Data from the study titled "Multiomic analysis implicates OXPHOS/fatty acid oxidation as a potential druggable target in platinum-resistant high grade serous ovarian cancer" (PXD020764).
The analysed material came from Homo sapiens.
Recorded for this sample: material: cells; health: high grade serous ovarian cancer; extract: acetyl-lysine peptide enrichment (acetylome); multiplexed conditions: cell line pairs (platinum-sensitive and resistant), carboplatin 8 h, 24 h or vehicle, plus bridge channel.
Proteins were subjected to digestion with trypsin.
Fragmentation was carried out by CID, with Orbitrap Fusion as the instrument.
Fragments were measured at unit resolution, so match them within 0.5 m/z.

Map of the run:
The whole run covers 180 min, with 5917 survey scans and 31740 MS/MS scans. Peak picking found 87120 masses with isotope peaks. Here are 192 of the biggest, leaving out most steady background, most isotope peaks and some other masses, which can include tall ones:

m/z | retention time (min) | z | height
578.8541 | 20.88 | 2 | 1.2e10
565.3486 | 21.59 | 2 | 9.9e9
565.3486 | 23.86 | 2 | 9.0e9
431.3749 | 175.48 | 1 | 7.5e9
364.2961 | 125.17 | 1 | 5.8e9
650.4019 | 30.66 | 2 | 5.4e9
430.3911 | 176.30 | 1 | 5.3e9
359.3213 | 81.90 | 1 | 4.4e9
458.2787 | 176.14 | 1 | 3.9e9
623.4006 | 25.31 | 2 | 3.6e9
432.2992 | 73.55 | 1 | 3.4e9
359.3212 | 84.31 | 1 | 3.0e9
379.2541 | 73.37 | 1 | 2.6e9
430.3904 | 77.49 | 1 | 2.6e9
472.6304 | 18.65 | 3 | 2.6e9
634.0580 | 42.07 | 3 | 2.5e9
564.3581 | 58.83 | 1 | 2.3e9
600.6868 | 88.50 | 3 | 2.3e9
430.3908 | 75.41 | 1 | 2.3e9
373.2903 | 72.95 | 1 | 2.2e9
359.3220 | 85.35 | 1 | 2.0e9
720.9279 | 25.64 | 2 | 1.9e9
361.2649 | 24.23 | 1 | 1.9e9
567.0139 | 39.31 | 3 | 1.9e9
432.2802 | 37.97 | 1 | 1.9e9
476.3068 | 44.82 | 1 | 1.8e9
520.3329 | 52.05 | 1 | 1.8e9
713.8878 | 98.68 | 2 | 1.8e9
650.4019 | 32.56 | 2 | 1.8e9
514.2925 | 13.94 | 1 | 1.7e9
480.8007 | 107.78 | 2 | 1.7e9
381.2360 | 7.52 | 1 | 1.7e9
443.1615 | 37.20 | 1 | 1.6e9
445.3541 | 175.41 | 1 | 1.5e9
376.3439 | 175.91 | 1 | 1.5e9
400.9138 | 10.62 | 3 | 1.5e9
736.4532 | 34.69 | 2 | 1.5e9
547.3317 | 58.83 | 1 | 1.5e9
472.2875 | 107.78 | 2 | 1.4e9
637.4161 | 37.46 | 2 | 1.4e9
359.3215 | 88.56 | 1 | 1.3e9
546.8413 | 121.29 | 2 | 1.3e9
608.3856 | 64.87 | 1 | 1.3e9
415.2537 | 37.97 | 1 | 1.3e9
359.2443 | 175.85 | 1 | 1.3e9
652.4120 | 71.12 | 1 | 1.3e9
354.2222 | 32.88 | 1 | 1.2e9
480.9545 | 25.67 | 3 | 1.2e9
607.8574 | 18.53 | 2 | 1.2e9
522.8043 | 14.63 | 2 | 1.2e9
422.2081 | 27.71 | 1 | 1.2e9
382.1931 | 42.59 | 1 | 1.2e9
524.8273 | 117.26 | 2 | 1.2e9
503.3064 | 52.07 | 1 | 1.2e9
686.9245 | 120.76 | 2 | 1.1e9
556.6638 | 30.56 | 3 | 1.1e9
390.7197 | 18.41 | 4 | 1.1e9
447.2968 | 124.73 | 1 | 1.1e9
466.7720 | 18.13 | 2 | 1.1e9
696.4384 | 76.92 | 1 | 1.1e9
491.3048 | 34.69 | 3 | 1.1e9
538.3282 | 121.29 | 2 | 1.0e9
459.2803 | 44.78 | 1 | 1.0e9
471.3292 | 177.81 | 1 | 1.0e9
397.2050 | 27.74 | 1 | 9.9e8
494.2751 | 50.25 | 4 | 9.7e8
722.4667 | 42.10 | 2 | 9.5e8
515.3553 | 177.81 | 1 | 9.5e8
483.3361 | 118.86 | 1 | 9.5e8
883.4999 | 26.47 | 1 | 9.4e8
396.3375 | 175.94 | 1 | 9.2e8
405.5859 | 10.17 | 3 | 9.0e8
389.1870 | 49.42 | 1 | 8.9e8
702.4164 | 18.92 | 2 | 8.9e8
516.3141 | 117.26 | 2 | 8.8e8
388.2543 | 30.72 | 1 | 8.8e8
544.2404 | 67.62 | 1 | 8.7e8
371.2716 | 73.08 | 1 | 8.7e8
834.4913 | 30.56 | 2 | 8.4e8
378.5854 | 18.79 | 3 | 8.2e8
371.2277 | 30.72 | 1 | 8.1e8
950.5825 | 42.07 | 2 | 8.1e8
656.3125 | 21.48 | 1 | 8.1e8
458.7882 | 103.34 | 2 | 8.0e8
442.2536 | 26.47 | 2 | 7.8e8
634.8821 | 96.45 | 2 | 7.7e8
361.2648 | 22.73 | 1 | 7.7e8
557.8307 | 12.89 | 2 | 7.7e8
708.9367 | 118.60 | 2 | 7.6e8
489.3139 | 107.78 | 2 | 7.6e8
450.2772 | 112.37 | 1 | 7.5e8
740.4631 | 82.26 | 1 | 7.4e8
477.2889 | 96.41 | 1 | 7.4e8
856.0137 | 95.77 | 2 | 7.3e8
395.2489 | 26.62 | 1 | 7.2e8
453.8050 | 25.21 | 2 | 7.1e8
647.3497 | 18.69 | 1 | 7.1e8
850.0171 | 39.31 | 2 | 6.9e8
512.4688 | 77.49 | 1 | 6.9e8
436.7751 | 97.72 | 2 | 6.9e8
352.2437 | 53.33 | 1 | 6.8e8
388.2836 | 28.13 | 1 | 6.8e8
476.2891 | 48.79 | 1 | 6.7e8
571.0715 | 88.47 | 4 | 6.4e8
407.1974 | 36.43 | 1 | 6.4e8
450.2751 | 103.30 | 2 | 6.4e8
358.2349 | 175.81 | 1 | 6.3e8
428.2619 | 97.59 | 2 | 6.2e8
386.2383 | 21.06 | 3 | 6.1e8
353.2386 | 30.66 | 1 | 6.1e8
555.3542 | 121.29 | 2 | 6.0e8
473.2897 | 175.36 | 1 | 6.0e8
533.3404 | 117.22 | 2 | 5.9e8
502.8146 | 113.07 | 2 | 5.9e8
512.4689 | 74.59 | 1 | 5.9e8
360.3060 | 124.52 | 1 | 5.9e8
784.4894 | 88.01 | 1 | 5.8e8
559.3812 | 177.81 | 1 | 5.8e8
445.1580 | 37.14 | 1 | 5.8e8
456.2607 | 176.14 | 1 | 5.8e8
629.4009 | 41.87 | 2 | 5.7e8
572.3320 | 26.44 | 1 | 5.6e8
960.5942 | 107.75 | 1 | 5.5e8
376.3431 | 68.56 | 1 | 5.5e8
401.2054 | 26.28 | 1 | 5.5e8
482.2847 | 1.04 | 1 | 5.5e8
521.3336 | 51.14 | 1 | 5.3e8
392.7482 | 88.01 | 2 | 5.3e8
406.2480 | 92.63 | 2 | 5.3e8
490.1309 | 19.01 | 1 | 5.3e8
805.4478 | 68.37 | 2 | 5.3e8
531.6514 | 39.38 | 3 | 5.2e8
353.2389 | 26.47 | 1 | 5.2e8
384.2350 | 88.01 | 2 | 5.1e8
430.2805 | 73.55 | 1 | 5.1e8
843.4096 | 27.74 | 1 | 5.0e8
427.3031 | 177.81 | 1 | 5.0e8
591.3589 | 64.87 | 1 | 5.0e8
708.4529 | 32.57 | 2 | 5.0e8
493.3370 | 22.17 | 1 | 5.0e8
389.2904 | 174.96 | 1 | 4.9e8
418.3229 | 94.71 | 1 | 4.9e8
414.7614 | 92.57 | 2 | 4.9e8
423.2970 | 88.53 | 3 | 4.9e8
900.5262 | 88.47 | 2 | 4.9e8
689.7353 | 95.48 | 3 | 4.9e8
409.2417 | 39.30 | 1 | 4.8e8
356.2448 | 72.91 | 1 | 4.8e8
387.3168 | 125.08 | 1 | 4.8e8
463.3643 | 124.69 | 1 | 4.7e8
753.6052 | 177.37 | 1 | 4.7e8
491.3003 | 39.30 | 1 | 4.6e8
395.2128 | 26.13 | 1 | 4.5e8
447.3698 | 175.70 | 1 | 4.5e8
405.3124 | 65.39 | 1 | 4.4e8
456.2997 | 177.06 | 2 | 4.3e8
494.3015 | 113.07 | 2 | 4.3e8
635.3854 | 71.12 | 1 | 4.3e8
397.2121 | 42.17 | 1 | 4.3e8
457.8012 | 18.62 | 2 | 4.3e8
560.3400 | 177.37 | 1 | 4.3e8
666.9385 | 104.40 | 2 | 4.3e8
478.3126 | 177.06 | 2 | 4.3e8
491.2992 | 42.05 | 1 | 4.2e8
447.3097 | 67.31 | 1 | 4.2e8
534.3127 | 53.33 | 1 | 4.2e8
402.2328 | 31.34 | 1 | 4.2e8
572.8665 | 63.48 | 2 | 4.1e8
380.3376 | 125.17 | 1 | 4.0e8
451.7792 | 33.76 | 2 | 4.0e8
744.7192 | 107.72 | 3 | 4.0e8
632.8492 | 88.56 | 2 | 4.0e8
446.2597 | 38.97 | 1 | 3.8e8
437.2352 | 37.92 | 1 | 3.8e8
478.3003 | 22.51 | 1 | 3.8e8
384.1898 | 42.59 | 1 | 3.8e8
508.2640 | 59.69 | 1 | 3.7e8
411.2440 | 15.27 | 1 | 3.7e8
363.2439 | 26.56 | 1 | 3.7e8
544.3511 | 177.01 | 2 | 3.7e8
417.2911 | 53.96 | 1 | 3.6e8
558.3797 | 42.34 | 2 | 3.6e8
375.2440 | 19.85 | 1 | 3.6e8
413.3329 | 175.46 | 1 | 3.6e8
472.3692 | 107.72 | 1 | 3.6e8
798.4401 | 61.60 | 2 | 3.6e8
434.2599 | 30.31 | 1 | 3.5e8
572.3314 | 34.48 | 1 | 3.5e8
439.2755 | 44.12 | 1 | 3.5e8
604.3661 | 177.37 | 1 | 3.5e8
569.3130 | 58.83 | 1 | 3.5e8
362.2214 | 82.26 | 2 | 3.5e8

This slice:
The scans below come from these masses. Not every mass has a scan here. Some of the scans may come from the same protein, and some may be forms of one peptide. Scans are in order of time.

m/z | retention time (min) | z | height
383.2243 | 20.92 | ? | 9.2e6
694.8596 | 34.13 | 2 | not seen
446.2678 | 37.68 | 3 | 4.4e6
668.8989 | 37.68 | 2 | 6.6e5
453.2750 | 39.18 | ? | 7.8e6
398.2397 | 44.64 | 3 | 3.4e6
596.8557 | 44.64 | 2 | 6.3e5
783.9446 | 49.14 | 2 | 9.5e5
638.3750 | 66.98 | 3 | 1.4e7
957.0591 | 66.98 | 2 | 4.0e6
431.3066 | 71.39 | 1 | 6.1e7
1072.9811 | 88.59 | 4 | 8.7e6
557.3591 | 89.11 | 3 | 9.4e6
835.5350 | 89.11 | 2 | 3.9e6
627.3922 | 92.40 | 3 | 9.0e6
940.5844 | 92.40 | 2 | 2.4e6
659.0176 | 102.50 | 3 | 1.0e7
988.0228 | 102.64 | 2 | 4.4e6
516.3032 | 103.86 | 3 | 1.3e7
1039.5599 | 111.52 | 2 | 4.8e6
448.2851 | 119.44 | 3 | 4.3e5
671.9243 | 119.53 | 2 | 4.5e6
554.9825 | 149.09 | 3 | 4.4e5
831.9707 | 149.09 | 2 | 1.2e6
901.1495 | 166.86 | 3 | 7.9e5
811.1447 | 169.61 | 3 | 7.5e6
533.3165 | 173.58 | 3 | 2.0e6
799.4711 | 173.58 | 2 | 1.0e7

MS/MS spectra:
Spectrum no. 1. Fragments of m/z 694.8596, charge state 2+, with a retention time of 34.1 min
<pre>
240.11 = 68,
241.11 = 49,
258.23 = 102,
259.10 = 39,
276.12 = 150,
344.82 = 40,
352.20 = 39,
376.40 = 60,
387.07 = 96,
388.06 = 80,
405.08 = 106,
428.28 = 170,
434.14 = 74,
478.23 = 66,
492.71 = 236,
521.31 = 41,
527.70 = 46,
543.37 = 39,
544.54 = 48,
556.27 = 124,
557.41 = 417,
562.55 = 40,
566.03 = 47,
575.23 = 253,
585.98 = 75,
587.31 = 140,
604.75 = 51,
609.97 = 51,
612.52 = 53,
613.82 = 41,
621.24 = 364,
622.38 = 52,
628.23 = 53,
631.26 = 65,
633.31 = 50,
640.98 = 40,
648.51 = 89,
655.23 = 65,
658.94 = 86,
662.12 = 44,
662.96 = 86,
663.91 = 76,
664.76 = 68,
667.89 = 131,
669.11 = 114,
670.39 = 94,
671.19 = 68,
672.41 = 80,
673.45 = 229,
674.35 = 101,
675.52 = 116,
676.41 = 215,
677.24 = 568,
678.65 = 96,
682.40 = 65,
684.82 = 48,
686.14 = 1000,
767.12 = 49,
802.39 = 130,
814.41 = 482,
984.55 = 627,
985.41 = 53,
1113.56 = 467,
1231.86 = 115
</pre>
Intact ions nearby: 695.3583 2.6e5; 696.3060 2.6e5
Peptide: (tmt)-EEVVQK(ac)EQE [high, 99%]
From: Eukaryotic translation initiation factor 4H (EIF4H, Q15056)
Peak annotations:
276.12  y2+
352.20  y5++
387.07  y3-H2O+
405.08  y3+
492.71  b6++
557.41  b7++
575.23  y4+
587.31  b3+
621.24  b8++
686.14  precursor-H2O++
802.39  y6+
814.41  b5+
984.55  b6+
985.41  b6+ M+1
1113.56  b7+

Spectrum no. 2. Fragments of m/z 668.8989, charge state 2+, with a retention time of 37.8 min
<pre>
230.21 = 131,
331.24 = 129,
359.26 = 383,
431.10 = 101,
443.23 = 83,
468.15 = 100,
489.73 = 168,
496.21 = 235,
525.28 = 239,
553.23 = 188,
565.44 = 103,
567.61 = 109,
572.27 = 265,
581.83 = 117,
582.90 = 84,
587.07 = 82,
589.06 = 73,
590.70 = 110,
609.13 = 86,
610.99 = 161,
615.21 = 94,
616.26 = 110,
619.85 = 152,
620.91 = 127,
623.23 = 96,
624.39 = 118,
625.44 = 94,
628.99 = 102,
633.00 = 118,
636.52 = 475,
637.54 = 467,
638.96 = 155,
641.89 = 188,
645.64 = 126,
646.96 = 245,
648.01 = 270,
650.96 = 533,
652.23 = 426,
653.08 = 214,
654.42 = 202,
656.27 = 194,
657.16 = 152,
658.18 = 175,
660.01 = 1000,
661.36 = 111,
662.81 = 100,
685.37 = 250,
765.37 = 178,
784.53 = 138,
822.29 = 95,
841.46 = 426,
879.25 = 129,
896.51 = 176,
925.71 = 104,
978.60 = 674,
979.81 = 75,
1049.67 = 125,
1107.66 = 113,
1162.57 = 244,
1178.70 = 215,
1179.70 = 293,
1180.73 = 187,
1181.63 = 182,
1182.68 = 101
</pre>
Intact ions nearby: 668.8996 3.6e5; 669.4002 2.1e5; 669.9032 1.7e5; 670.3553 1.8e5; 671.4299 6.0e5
Peptide: (tmt)-EHGVLGGK(ac)LR [high, 99%]
From: Putative hydrolase DDAH2 (DDAH2, O95865)
Peak annotations:
331.24  a1+
359.26  b1+
468.15  a2+
489.73  y9++
496.21  b2+
525.28  a3+
553.23  b3+
572.27  y5+
624.39  a4+
652.23  b4+
653.08  b4+ M+1
660.01  precursor-H2O++
685.37  y6+
765.37  b5+
784.53  y7+
841.46  y8+
978.60  y9+
1049.67  b8+
1162.57  b9+

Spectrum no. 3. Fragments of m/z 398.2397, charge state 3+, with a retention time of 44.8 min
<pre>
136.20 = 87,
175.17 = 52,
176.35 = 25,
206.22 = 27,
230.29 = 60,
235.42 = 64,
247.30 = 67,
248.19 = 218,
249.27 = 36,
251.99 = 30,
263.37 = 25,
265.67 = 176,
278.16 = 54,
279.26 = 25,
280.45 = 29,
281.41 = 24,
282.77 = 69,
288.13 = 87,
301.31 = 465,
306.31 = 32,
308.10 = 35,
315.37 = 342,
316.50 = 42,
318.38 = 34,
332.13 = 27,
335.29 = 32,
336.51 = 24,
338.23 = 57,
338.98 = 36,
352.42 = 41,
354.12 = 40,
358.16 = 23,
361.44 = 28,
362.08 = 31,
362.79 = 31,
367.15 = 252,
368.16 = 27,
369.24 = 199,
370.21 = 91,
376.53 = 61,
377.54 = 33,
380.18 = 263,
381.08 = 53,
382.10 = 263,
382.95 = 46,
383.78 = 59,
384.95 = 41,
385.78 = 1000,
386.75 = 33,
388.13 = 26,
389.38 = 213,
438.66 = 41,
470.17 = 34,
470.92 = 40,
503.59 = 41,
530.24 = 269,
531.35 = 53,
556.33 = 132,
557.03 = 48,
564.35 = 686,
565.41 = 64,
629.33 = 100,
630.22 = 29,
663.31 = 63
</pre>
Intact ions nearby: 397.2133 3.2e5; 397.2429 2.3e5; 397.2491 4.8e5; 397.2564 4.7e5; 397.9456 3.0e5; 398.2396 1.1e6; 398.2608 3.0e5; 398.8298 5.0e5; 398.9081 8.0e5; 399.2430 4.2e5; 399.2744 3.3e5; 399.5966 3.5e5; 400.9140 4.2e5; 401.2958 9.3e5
Peptide: (tmt)-HYVYIIR [fairly high, 90%]
From: SH3 and PX domain-containing protein 2B (SH3PXD2B, A1X283)
Peak annotations:
265.67  b2++
288.13  y2+
315.37  b3++
332.13  y5++
367.15  b1+
368.16  b1+ M+1
530.24  b2+
531.35  b2+ M+1
564.35  y4+
565.41  y4+ M+1
629.33  b3+
630.22  b3+ M+1
663.31  y5+

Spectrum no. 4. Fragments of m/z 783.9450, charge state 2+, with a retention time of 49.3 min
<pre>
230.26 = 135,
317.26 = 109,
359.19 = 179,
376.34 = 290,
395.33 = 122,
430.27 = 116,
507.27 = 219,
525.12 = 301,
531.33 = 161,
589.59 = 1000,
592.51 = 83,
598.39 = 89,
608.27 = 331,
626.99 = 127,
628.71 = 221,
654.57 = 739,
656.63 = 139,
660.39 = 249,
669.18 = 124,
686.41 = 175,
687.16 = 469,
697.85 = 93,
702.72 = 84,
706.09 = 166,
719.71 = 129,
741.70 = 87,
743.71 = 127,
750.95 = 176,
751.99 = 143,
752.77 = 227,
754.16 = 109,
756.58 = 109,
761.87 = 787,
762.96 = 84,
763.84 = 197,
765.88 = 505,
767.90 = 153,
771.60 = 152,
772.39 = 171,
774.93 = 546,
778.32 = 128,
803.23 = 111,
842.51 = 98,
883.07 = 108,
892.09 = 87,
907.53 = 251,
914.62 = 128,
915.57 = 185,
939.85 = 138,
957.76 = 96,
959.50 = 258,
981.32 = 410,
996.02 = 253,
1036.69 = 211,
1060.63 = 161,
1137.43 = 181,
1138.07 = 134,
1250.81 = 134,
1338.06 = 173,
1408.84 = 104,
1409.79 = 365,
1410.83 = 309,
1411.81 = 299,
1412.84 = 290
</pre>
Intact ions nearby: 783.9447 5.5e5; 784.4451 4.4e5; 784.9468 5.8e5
Peptide: (tmt)-SLTEEK(ac)TMK(tmt) [high, 99%]
From: Proline-rich protein PRCC (PRCC, Q92733)
Peak annotations:
317.26  b1+
359.19  y1-NH3+
376.34  y1+
430.27  b2+
507.27  y2+
531.33  b3+
608.27  y3+
660.39  b4+
774.93  precursor-H2O++
778.32  y4+
907.53  y5+
959.50  b6+
1036.69  y6+
1060.63  b7+
1137.43  y7+
1250.81  y8+

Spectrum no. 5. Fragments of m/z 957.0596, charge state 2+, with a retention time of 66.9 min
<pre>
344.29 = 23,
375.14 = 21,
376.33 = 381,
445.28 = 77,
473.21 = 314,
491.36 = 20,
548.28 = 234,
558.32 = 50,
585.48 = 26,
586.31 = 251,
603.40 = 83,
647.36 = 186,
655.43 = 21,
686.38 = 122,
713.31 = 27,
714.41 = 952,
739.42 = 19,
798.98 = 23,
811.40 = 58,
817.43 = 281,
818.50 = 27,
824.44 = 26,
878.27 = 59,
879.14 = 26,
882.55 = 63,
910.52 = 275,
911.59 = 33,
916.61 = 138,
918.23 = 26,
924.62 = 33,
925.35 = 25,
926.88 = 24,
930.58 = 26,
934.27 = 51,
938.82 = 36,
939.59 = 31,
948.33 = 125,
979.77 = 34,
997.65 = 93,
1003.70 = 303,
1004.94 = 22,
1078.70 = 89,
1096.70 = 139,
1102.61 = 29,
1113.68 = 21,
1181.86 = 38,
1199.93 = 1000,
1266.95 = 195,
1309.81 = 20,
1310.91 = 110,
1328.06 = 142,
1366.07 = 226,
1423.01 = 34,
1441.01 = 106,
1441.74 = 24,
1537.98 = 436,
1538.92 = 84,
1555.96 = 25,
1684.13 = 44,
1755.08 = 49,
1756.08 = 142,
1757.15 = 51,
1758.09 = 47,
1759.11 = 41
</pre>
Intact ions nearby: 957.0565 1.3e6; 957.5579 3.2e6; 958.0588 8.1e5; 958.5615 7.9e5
Peptide: (tmt)-GGEIQPVSVK(ac)VGDK(tmt) [high, 99%]
From: 10 kDa heat shock protein, mitochondrial (HSPE1, P61604)
Peak annotations:
344.29  b2+
376.33  y1+
445.28  a3+
473.21  b3+
491.36  y2+
548.28  y3+
558.32  a4+
586.31  b4+
647.36  y4+
686.38  a5+
714.41  b5+
811.40  b6+
817.43  y5+
818.50  y5+ M+1
882.55  a7+
910.52  b7+
911.59  b7+ M+1
916.61  y6+
948.33  precursor-H2O++
979.77  b8-H2O+
997.65  b8+
1003.70  y7+
1078.70  b9-H2O+
1096.70  b9+
1102.61  y8+
1181.86  y9-H2O+
1199.93  y9+
1266.95  b10+
1309.81  y10-H2O+
1310.91  y10-NH3+
1328.06  y10+
1366.07  b11+
1441.01  y11+
1537.98  b13+
1538.92  b13+ M+1

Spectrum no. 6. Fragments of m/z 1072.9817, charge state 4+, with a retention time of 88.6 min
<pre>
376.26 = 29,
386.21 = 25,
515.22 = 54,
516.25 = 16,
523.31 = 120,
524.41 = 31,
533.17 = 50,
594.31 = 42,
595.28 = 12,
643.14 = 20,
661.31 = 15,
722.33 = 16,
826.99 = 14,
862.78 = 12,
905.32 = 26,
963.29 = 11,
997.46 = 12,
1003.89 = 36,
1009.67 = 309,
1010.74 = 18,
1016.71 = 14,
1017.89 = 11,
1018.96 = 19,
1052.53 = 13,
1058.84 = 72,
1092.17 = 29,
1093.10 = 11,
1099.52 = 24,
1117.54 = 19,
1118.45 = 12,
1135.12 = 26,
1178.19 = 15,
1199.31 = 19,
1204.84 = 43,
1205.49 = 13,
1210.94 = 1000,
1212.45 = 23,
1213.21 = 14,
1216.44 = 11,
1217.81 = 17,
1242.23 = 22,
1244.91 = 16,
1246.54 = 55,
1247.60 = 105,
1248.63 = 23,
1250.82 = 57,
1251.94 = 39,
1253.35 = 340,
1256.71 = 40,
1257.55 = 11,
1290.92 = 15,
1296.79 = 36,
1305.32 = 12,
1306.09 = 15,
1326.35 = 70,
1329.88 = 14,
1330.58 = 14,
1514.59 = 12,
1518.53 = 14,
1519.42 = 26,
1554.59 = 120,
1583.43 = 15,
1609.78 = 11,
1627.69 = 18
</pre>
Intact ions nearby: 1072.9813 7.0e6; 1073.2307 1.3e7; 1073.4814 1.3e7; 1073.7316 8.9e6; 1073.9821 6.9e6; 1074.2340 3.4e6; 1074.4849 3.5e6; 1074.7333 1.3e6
Peptide: (ac)-METEQPEETFPNTETNGEFGK(ac)RPAEDMEEEQAFK(tmt) [fairly high, 90%]
From: Heterogeneous nuclear ribonucleoprotein K (HNRNPK, P61978)
Peak annotations:
376.26  y1+
386.21  b3-H2O+
515.22  b4-H2O+
516.25  b4-H2O+ M+1
523.31  y2+
524.41  y2+ M+1
533.17  b4+
594.31  y3+
595.28  y3+ M+1
1099.52  b9-H2O+
1135.12  y27+++
1242.23  y19++
1246.54  b10-H2O+
1247.60  b10-NH3+ or y30-NH3+++
1253.35  y30+++

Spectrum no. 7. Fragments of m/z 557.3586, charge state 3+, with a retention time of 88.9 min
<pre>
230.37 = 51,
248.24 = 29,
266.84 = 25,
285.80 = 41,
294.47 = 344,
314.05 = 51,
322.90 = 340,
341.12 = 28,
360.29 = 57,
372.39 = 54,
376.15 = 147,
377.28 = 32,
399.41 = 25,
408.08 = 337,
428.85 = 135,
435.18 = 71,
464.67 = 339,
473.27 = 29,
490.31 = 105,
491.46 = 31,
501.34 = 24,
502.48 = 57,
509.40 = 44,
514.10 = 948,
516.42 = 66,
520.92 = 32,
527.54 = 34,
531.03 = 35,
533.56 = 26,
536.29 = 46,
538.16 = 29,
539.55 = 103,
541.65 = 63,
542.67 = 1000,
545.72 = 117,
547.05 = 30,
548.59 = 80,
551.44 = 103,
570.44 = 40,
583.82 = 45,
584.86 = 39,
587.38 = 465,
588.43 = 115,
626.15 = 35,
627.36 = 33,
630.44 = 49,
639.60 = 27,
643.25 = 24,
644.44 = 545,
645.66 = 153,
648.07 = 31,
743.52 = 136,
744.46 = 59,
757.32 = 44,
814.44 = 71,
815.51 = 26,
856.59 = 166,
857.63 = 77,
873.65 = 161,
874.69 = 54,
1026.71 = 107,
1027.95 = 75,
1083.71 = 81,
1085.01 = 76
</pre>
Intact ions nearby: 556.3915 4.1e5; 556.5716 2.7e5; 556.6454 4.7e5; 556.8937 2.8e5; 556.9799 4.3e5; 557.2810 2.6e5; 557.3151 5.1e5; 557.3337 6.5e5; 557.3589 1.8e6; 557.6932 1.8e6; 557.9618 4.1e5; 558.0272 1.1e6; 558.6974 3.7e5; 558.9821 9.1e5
Peptide: (tmt)-SVTLLIK(ac)GPNK(tmt) [high, 99%]
From: T-complex protein 1 subunit zeta (CCT6A, P40227)
Peak annotations:
294.47  y3++
322.90  y4++
372.39  b5++
376.15  y1+
377.28  y1+ M+1
408.08  y5++
428.85  b6++
464.67  y6++
473.27  y2-NH3+
490.31  y2+
491.46  y2+ M+1
514.10  b7++
520.92  y7++
542.67  b8++
551.44  precursor-H2O+++
587.38  y3+
588.43  y3+ M+1
630.44  b4+
644.44  y4+
648.07  b10++
743.52  b5+
744.46  b5+ M+1
814.44  y5+
815.51  y5+ M+1
856.59  b6+
857.63  b6+ M+1
1026.71  b7+
1083.71  b8+

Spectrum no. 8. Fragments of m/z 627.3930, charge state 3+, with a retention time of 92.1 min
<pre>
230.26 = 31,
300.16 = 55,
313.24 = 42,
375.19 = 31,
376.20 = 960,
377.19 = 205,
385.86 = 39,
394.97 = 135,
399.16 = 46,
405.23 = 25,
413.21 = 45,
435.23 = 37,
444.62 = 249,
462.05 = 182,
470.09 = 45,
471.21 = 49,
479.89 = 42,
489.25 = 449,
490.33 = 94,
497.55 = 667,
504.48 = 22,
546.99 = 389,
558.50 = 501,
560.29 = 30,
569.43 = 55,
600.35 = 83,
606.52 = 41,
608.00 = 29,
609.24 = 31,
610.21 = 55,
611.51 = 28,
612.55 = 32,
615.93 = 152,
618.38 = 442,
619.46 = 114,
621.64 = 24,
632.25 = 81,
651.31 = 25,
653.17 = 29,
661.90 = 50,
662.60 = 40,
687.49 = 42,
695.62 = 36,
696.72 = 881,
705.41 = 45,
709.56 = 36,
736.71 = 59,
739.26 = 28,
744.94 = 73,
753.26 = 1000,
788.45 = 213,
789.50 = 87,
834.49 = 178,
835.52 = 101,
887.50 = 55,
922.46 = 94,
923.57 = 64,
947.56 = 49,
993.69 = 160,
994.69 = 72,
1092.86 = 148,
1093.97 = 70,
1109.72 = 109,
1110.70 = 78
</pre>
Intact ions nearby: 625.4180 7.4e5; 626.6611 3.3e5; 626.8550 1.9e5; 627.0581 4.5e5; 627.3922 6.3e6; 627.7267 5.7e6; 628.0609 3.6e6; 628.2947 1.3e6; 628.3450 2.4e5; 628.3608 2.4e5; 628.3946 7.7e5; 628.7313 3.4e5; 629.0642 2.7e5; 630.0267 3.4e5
Peptide: (tmt)-QSLPPGLAVK(ac)ELK(tmt) [high, 99%]
From: Large ribosomal subunit protein eL38 (RPL38, P63173)
Peak annotations:
376.20  y1+
377.19  y1+ M+1
394.97  y4++
405.23  b6++
444.62  y5++
462.05  b7++
479.89  y6++
489.25  y2+
490.33  y2+ M+1
497.55  b8++
546.99  b9++
558.50  b3+
600.35  y3-H2O+
618.38  y3+
619.46  y3+ M+1
632.25  b10++
661.90  y10++
696.72  b11++
753.26  b12++
788.45  y4+
789.50  y4+ M+1
887.50  y5+
922.46  b7+
923.57  b7+ M+1
993.69  b8+
994.69  b8+ M+1
1092.86  b9+
1093.97  b9+ M+1

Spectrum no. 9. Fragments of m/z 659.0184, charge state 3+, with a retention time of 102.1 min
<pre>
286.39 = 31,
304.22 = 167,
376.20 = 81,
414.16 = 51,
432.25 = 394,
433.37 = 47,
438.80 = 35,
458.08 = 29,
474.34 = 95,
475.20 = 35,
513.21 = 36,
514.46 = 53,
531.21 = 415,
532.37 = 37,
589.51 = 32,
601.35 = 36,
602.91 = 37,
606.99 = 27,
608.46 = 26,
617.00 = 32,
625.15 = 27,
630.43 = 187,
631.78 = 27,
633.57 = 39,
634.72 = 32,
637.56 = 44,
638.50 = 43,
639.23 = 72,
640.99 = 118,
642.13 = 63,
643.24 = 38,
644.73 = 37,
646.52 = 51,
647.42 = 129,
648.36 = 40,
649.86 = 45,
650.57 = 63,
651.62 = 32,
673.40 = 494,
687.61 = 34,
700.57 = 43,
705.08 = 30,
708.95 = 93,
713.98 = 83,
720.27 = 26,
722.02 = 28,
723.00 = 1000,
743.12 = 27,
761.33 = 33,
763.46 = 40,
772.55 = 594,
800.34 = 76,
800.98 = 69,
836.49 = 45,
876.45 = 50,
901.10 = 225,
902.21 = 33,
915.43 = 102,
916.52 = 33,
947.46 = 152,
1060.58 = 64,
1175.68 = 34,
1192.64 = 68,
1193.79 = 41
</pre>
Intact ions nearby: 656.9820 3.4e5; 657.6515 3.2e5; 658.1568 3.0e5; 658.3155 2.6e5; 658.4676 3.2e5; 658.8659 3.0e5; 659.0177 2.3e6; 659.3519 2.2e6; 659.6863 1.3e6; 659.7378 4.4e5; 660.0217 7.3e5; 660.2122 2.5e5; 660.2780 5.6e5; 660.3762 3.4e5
Peptide: (tmt)-VVDSMDALDK(ac)VVQER [high, 99%]
From: Large ribosomal subunit protein uL29m (MRPL47, Q9HD33)
Peak annotations:
304.22  y2+
432.25  y3+
433.37  y3+ M+1
474.34  b7++
531.21  y4+ or b8++
630.43  y5+ or b4+
673.40  y11++ or b10++
713.98  b11-H2O++
723.00  b11++
772.55  b12++
836.49  b13++
876.45  b6+
901.10  b14++
915.43  y7+
916.52  y7+ M+1
947.46  b7+
1060.58  b8+
1175.68  b9+

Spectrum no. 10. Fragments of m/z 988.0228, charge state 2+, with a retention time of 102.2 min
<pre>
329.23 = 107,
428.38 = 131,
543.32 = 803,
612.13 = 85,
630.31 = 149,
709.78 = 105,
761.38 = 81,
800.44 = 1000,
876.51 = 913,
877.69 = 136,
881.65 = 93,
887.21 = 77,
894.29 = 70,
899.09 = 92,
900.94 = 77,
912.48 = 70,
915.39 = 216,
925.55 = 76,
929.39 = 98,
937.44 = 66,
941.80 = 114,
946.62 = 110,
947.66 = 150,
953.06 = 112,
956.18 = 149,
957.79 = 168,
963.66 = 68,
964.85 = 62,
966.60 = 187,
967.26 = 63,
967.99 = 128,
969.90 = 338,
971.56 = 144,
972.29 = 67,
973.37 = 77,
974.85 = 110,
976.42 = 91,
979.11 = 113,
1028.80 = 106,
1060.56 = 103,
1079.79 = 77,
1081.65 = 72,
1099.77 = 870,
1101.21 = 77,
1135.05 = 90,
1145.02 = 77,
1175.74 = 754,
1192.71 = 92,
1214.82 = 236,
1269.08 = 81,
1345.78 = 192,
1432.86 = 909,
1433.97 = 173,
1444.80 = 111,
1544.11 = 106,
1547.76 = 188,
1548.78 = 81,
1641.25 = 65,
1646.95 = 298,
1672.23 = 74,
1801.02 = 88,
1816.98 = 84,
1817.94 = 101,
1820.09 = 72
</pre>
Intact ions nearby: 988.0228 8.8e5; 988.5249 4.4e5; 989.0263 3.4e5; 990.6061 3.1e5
The same neutral mass as scan 9, in a different charge state and at about the same time. Recurring here: scan 9's b6+, b7+, b8+, b9+ and y7+.
Peptide: (tmt)-VVDSMDALDK(ac)VVQER [high, 99%]
From: Large ribosomal subunit protein uL29m (MRPL47, Q9HD33)
Peak annotations:
329.23  b1+
428.38  b2+
543.32  b3+
630.31  y5+ or b4+
761.38  b5+
800.44  y6+
876.51  b6+
877.69  b6+ M+1
915.39  y7+
929.39  b7-H2O+
947.66  b7+
979.11  precursor-H2O++
1028.80  y8+
1060.56  b8+
1081.65  y9-H2O+
1099.77  y9+
1175.74  b9+
1214.82  y10+
1345.78  y11+ or b10+
1432.86  y12+
1433.97  y12+ M+1
1444.80  b11+
1544.11  b12+
1547.76  y13+
1548.78  y13+ M+1
1646.95  y14+
1801.02  b14+

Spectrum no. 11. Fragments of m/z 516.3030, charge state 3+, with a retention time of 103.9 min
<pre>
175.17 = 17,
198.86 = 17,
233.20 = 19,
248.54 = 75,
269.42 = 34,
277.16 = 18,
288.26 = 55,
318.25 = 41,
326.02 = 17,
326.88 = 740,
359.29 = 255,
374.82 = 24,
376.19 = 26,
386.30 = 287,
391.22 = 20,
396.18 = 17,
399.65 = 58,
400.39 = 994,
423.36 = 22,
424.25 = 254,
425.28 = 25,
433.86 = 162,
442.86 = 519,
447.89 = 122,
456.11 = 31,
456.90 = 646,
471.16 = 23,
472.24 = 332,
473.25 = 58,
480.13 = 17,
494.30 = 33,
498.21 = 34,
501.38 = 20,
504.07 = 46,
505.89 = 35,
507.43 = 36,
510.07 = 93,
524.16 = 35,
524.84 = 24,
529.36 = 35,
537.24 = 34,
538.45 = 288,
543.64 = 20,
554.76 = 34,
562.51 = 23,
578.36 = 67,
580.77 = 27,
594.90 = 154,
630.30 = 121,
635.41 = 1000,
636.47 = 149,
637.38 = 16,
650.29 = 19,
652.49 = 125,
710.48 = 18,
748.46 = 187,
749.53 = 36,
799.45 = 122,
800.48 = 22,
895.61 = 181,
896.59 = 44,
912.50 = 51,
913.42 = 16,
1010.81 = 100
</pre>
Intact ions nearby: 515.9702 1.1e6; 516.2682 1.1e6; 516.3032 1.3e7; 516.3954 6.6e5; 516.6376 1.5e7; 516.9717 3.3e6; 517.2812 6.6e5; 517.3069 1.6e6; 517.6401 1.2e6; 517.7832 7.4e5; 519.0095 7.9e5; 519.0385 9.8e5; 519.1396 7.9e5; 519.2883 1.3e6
Peptide: (tmt)-GHIDFIYLALR [high, 99%]
From: Evolutionarily conserved signaling intermediate in Toll pathway, mitochondrial (ECSIT, Q9BQ95)
Peak annotations:
175.17  y1+
288.26  y2+
318.25  y5++
326.88  b4++
359.29  y3+
374.82  y6++
391.22  b5-H2O++
400.39  b5++
424.25  b2+
425.28  b2+ M+1
447.89  b6-H2O++
456.90  b6++
472.24  y4+
473.25  y4+ M+1
505.89  y8++
529.36  b7-H2O++
537.24  b3+
538.45  b7++
562.51  y9++
594.90  b8++
630.30  b9++
635.41  y5+
636.47  y5+ M+1
652.49  b4+
748.46  y6+
749.53  y6+ M+1
799.45  b5+
800.48  b5+ M+1
895.61  y7+
896.59  y7+ M+1
912.50  b6+
913.42  b6+ M+1

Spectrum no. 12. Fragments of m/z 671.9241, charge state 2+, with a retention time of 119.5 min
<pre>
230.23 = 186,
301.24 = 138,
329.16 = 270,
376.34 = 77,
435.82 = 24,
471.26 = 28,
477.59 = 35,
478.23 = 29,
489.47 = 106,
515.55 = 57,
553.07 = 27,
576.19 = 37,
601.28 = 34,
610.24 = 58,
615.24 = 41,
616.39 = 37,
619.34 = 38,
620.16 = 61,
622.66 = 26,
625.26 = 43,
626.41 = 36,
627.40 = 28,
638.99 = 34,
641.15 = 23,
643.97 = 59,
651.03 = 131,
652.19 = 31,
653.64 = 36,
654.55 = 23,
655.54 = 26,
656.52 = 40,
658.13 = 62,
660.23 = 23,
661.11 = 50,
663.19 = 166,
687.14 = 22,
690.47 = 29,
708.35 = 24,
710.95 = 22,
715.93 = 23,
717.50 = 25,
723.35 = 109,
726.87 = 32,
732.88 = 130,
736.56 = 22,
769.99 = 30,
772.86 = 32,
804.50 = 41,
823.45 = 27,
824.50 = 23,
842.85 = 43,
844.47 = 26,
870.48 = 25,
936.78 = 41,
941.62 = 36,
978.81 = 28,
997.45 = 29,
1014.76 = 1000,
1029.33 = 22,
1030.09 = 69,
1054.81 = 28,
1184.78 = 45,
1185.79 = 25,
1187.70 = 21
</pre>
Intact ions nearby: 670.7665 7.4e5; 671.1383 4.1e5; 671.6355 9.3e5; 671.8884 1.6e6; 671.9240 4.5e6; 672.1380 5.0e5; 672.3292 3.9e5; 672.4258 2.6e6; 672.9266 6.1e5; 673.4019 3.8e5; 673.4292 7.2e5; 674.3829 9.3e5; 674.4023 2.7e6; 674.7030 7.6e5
Peptide: (tmt)-VPLALFALNR [high, 99%]
From: Xaa-Pro dipeptidase (PEPD, P12955)
Peak annotations:
301.24  a1+
329.16  b1+
610.24  b4+
620.16  y5+
723.35  b5+
804.50  y7+
870.48  b6+
941.62  b7+
997.45  y9-NH3+
1014.76  y9+

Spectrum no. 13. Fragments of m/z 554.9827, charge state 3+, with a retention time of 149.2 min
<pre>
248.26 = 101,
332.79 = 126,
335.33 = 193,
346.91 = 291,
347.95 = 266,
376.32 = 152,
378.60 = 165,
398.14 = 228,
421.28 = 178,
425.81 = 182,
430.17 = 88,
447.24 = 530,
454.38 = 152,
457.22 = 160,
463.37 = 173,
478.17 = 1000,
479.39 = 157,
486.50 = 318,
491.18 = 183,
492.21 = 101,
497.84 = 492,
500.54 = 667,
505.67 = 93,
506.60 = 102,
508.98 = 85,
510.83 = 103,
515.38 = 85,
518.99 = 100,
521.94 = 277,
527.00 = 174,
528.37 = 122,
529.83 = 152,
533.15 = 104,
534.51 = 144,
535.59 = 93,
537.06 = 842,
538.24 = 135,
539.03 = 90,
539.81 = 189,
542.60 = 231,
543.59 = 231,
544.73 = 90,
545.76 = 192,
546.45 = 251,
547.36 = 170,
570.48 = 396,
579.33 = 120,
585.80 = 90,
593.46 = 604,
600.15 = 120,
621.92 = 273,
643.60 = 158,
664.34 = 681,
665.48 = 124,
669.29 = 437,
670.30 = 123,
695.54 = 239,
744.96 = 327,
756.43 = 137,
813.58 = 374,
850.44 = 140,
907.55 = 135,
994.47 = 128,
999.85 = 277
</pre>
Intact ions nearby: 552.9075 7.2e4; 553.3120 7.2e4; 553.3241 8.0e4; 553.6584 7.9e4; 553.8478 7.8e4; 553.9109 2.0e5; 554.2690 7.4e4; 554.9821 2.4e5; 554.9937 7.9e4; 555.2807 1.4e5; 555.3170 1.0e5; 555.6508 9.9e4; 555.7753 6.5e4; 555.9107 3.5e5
Peptide: (tmt)-NLLVSGWWGFVR [high, 99%]
From: Delta(14)-sterol reductase LBR (LBR, Q14739)
Peak annotations:
421.28  y3+
425.81  y6++
454.38  y7++
457.22  b2+
478.17  y4+
497.84  y8++
500.54  b7++
570.48  b3+
593.46  b8++
621.92  b9++
664.34  y5+
665.48  y5+ M+1
669.29  b4+
670.30  b4+ M+1
695.54  b10++
744.96  b11++
756.43  b5+
813.58  b6+
850.44  y6+
907.55  y7+
994.47  y8+

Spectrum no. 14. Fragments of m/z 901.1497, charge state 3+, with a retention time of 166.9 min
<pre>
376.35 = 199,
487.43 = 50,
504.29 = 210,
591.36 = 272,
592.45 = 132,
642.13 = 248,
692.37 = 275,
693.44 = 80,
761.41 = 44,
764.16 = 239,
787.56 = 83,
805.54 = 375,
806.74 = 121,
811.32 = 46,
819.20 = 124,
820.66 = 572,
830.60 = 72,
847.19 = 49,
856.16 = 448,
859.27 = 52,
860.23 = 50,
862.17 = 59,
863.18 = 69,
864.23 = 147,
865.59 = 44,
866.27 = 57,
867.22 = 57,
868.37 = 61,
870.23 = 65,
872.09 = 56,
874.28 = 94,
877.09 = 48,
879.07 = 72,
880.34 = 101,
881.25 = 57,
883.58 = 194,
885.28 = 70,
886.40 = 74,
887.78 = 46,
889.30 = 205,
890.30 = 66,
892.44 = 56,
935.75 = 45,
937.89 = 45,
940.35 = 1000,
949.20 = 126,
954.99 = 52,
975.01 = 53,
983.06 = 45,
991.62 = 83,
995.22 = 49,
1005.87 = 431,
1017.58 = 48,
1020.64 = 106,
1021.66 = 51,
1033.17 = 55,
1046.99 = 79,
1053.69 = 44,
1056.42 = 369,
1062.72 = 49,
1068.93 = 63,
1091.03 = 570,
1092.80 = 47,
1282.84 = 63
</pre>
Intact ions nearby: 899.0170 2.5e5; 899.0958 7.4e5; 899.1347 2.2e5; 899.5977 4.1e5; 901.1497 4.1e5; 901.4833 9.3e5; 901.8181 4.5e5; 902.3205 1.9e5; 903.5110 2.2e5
Peptide: (tmt)-YAVDDVQYVDEIASVLTSQK(tmt) [high, 99%]
From: Xaa-Pro dipeptidase (PEPD, P12955)
Peak annotations:
376.35  y1+
504.29  y2+
591.36  y3+
592.45  y3+ M+1
642.13  b9++
692.37  y4+
693.44  y4+ M+1
764.16  b11++
787.56  y5-H2O+
805.54  y5+
820.66  b12++
856.16  b13++
892.44  b6+
940.35  b15-H2O++
949.20  b15++
954.99  y15++
991.62  y7+
1005.87  b16++
1020.64  b7+
1021.66  b7+ M+1
1056.42  b17++
1062.72  y8+
1282.84  b9+

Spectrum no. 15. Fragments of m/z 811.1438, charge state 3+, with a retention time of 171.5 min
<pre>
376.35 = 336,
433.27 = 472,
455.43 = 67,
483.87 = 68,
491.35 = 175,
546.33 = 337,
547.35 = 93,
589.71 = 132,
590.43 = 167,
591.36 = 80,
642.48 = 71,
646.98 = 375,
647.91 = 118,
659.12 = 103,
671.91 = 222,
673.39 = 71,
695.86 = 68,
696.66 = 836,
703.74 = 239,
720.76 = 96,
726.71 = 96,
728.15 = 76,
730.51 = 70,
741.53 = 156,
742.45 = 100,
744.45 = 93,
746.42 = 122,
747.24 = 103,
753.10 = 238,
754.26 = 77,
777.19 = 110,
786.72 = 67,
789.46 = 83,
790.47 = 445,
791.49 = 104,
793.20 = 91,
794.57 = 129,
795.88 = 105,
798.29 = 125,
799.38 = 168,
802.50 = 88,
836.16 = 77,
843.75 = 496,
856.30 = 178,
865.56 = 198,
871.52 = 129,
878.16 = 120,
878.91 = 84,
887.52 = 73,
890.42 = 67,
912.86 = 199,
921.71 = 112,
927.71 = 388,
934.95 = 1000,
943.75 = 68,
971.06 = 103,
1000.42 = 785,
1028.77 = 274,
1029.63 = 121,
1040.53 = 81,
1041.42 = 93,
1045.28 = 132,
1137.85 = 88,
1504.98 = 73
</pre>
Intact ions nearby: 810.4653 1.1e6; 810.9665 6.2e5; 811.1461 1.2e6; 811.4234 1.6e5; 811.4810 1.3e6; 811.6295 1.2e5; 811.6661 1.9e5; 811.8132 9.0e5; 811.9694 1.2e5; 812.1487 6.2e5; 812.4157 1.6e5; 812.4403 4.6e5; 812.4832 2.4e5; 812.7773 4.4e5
Peptide: (tmt)-IWNVHSVLNVLHSLVDK(tmt) [high, 99%]
From: Eukaryotic translation initiation factor 3 subunit L (EIF3L, Q9Y262)
Peak annotations:
376.35  y1+
483.87  b6++
491.35  y2+
590.43  y3+
591.36  y3+ M+1
646.98  b9++
696.66  b10++
753.10  b11++
777.19  y12++
790.47  y5+
791.49  y5+ M+1
921.71  b14++
927.71  y6+
971.06  b15++
1028.77  b16++
1045.28  y16++
1504.98  b11+

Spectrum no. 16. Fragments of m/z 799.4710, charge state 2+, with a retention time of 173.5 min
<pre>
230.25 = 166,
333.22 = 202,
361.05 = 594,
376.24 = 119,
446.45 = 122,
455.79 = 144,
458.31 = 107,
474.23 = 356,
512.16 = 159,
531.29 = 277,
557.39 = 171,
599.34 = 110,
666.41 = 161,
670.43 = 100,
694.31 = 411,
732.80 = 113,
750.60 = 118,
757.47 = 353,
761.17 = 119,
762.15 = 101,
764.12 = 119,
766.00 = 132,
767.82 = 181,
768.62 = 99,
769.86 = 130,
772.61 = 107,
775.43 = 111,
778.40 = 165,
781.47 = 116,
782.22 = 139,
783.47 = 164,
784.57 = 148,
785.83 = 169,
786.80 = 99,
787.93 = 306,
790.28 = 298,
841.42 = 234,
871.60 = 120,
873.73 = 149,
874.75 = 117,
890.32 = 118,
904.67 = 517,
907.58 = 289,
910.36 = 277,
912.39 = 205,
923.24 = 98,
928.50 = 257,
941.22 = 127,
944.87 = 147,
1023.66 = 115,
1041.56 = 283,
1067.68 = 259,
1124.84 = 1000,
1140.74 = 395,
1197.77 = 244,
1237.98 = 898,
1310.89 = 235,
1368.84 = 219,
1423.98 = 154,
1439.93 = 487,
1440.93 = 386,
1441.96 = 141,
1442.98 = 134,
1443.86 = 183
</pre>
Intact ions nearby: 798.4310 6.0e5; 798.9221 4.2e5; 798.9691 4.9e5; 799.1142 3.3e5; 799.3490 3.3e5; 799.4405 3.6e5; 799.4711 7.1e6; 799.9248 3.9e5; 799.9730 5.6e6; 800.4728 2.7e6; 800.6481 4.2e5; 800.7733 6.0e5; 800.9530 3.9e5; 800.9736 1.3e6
Peptide: (tmt)-MLGYFSLVGLLR [high, 99%]
From: Eukaryotic translation initiation factor 3 subunit L (EIF3L, Q9Y262)
Peak annotations:
333.22  a1+
361.05  b1+
446.45  a2+
458.31  y4+
474.23  b2+
531.29  b3+
557.39  y5+
666.41  a4+
670.43  y6+
694.31  b4+
757.47  y7+
841.42  b5+
904.67  y8+
910.36  b6-H2O+
928.50  b6+
1023.66  b7-H2O+
1041.56  b7+
1067.68  y9+
1124.84  y10+
1140.74  b8+
1197.77  b9+
1237.98  y11+
1310.89  b10+
1423.98  b11+

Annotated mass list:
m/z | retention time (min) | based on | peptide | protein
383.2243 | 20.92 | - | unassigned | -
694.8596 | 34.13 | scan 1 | (tmt)-EEVVQK(ac)EQE | EIF4H
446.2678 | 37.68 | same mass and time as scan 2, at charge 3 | (tmt)-EHGVLGGK(ac)LR | DDAH2
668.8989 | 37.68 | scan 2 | (tmt)-EHGVLGGK(ac)LR | DDAH2
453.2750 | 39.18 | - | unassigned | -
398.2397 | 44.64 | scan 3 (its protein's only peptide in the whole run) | (tmt)-HYVYIIR | SH3PXD2B (rests on one peptide)
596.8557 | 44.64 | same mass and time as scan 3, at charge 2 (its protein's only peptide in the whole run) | (tmt)-HYVYIIR | SH3PXD2B (rests on one peptide)
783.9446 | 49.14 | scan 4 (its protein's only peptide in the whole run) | (tmt)-SLTEEK(ac)TMK(tmt) | PRCC (rests on one peptide)
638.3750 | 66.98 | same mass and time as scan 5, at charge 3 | (tmt)-GGEIQPVSVK(ac)VGDK(tmt) | HSPE1
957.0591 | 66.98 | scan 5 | (tmt)-GGEIQPVSVK(ac)VGDK(tmt) | HSPE1
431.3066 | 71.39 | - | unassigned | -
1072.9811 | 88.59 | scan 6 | (ac)-METEQPEETFPNTETNGEFGK(ac)RPAEDMEEEQAFK(tmt) | HNRNPK
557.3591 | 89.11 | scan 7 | (tmt)-SVTLLIK(ac)GPNK(tmt) | CCT6A
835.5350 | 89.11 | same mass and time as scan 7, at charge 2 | (tmt)-SVTLLIK(ac)GPNK(tmt) | CCT6A
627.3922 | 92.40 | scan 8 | (tmt)-QSLPPGLAVK(ac)ELK(tmt) | RPL38
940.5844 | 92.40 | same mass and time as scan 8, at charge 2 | (tmt)-QSLPPGLAVK(ac)ELK(tmt) | RPL38
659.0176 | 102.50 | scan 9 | (tmt)-VVDSMDALDK(ac)VVQER | MRPL47
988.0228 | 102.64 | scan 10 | (tmt)-VVDSMDALDK(ac)VVQER | MRPL47
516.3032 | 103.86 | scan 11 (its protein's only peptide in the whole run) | (tmt)-GHIDFIYLALR | ECSIT (rests on one peptide)
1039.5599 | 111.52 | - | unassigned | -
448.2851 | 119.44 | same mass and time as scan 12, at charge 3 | (tmt)-VPLALFALNR | PEPD
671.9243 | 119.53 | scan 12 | (tmt)-VPLALFALNR | PEPD
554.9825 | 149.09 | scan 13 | (tmt)-NLLVSGWWGFVR | LBR
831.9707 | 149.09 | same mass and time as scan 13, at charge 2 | (tmt)-NLLVSGWWGFVR | LBR
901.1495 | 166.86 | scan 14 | (tmt)-YAVDDVQYVDEIASVLTSQK(tmt) | PEPD
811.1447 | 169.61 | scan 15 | (tmt)-IWNVHSVLNVLHSLVDK(tmt) | EIF3L
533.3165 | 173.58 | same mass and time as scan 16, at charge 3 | (tmt)-MLGYFSLVGLLR | EIF3L
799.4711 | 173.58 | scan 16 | (tmt)-MLGYFSLVGLLR | EIF3L

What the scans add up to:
- Scans 12 and 14: 2 peptides of Xaa-Pro dipeptidase (PEPD, P12955). These scans cover residues 18-27 and 121-140 of its 493 residues.
- Scans 15 and 16: 2 peptides of Eukaryotic translation initiation factor 3 subunit L (EIF3L, Q9Y262). These scans cover residues 221-237 and 268-279 of its 564 residues.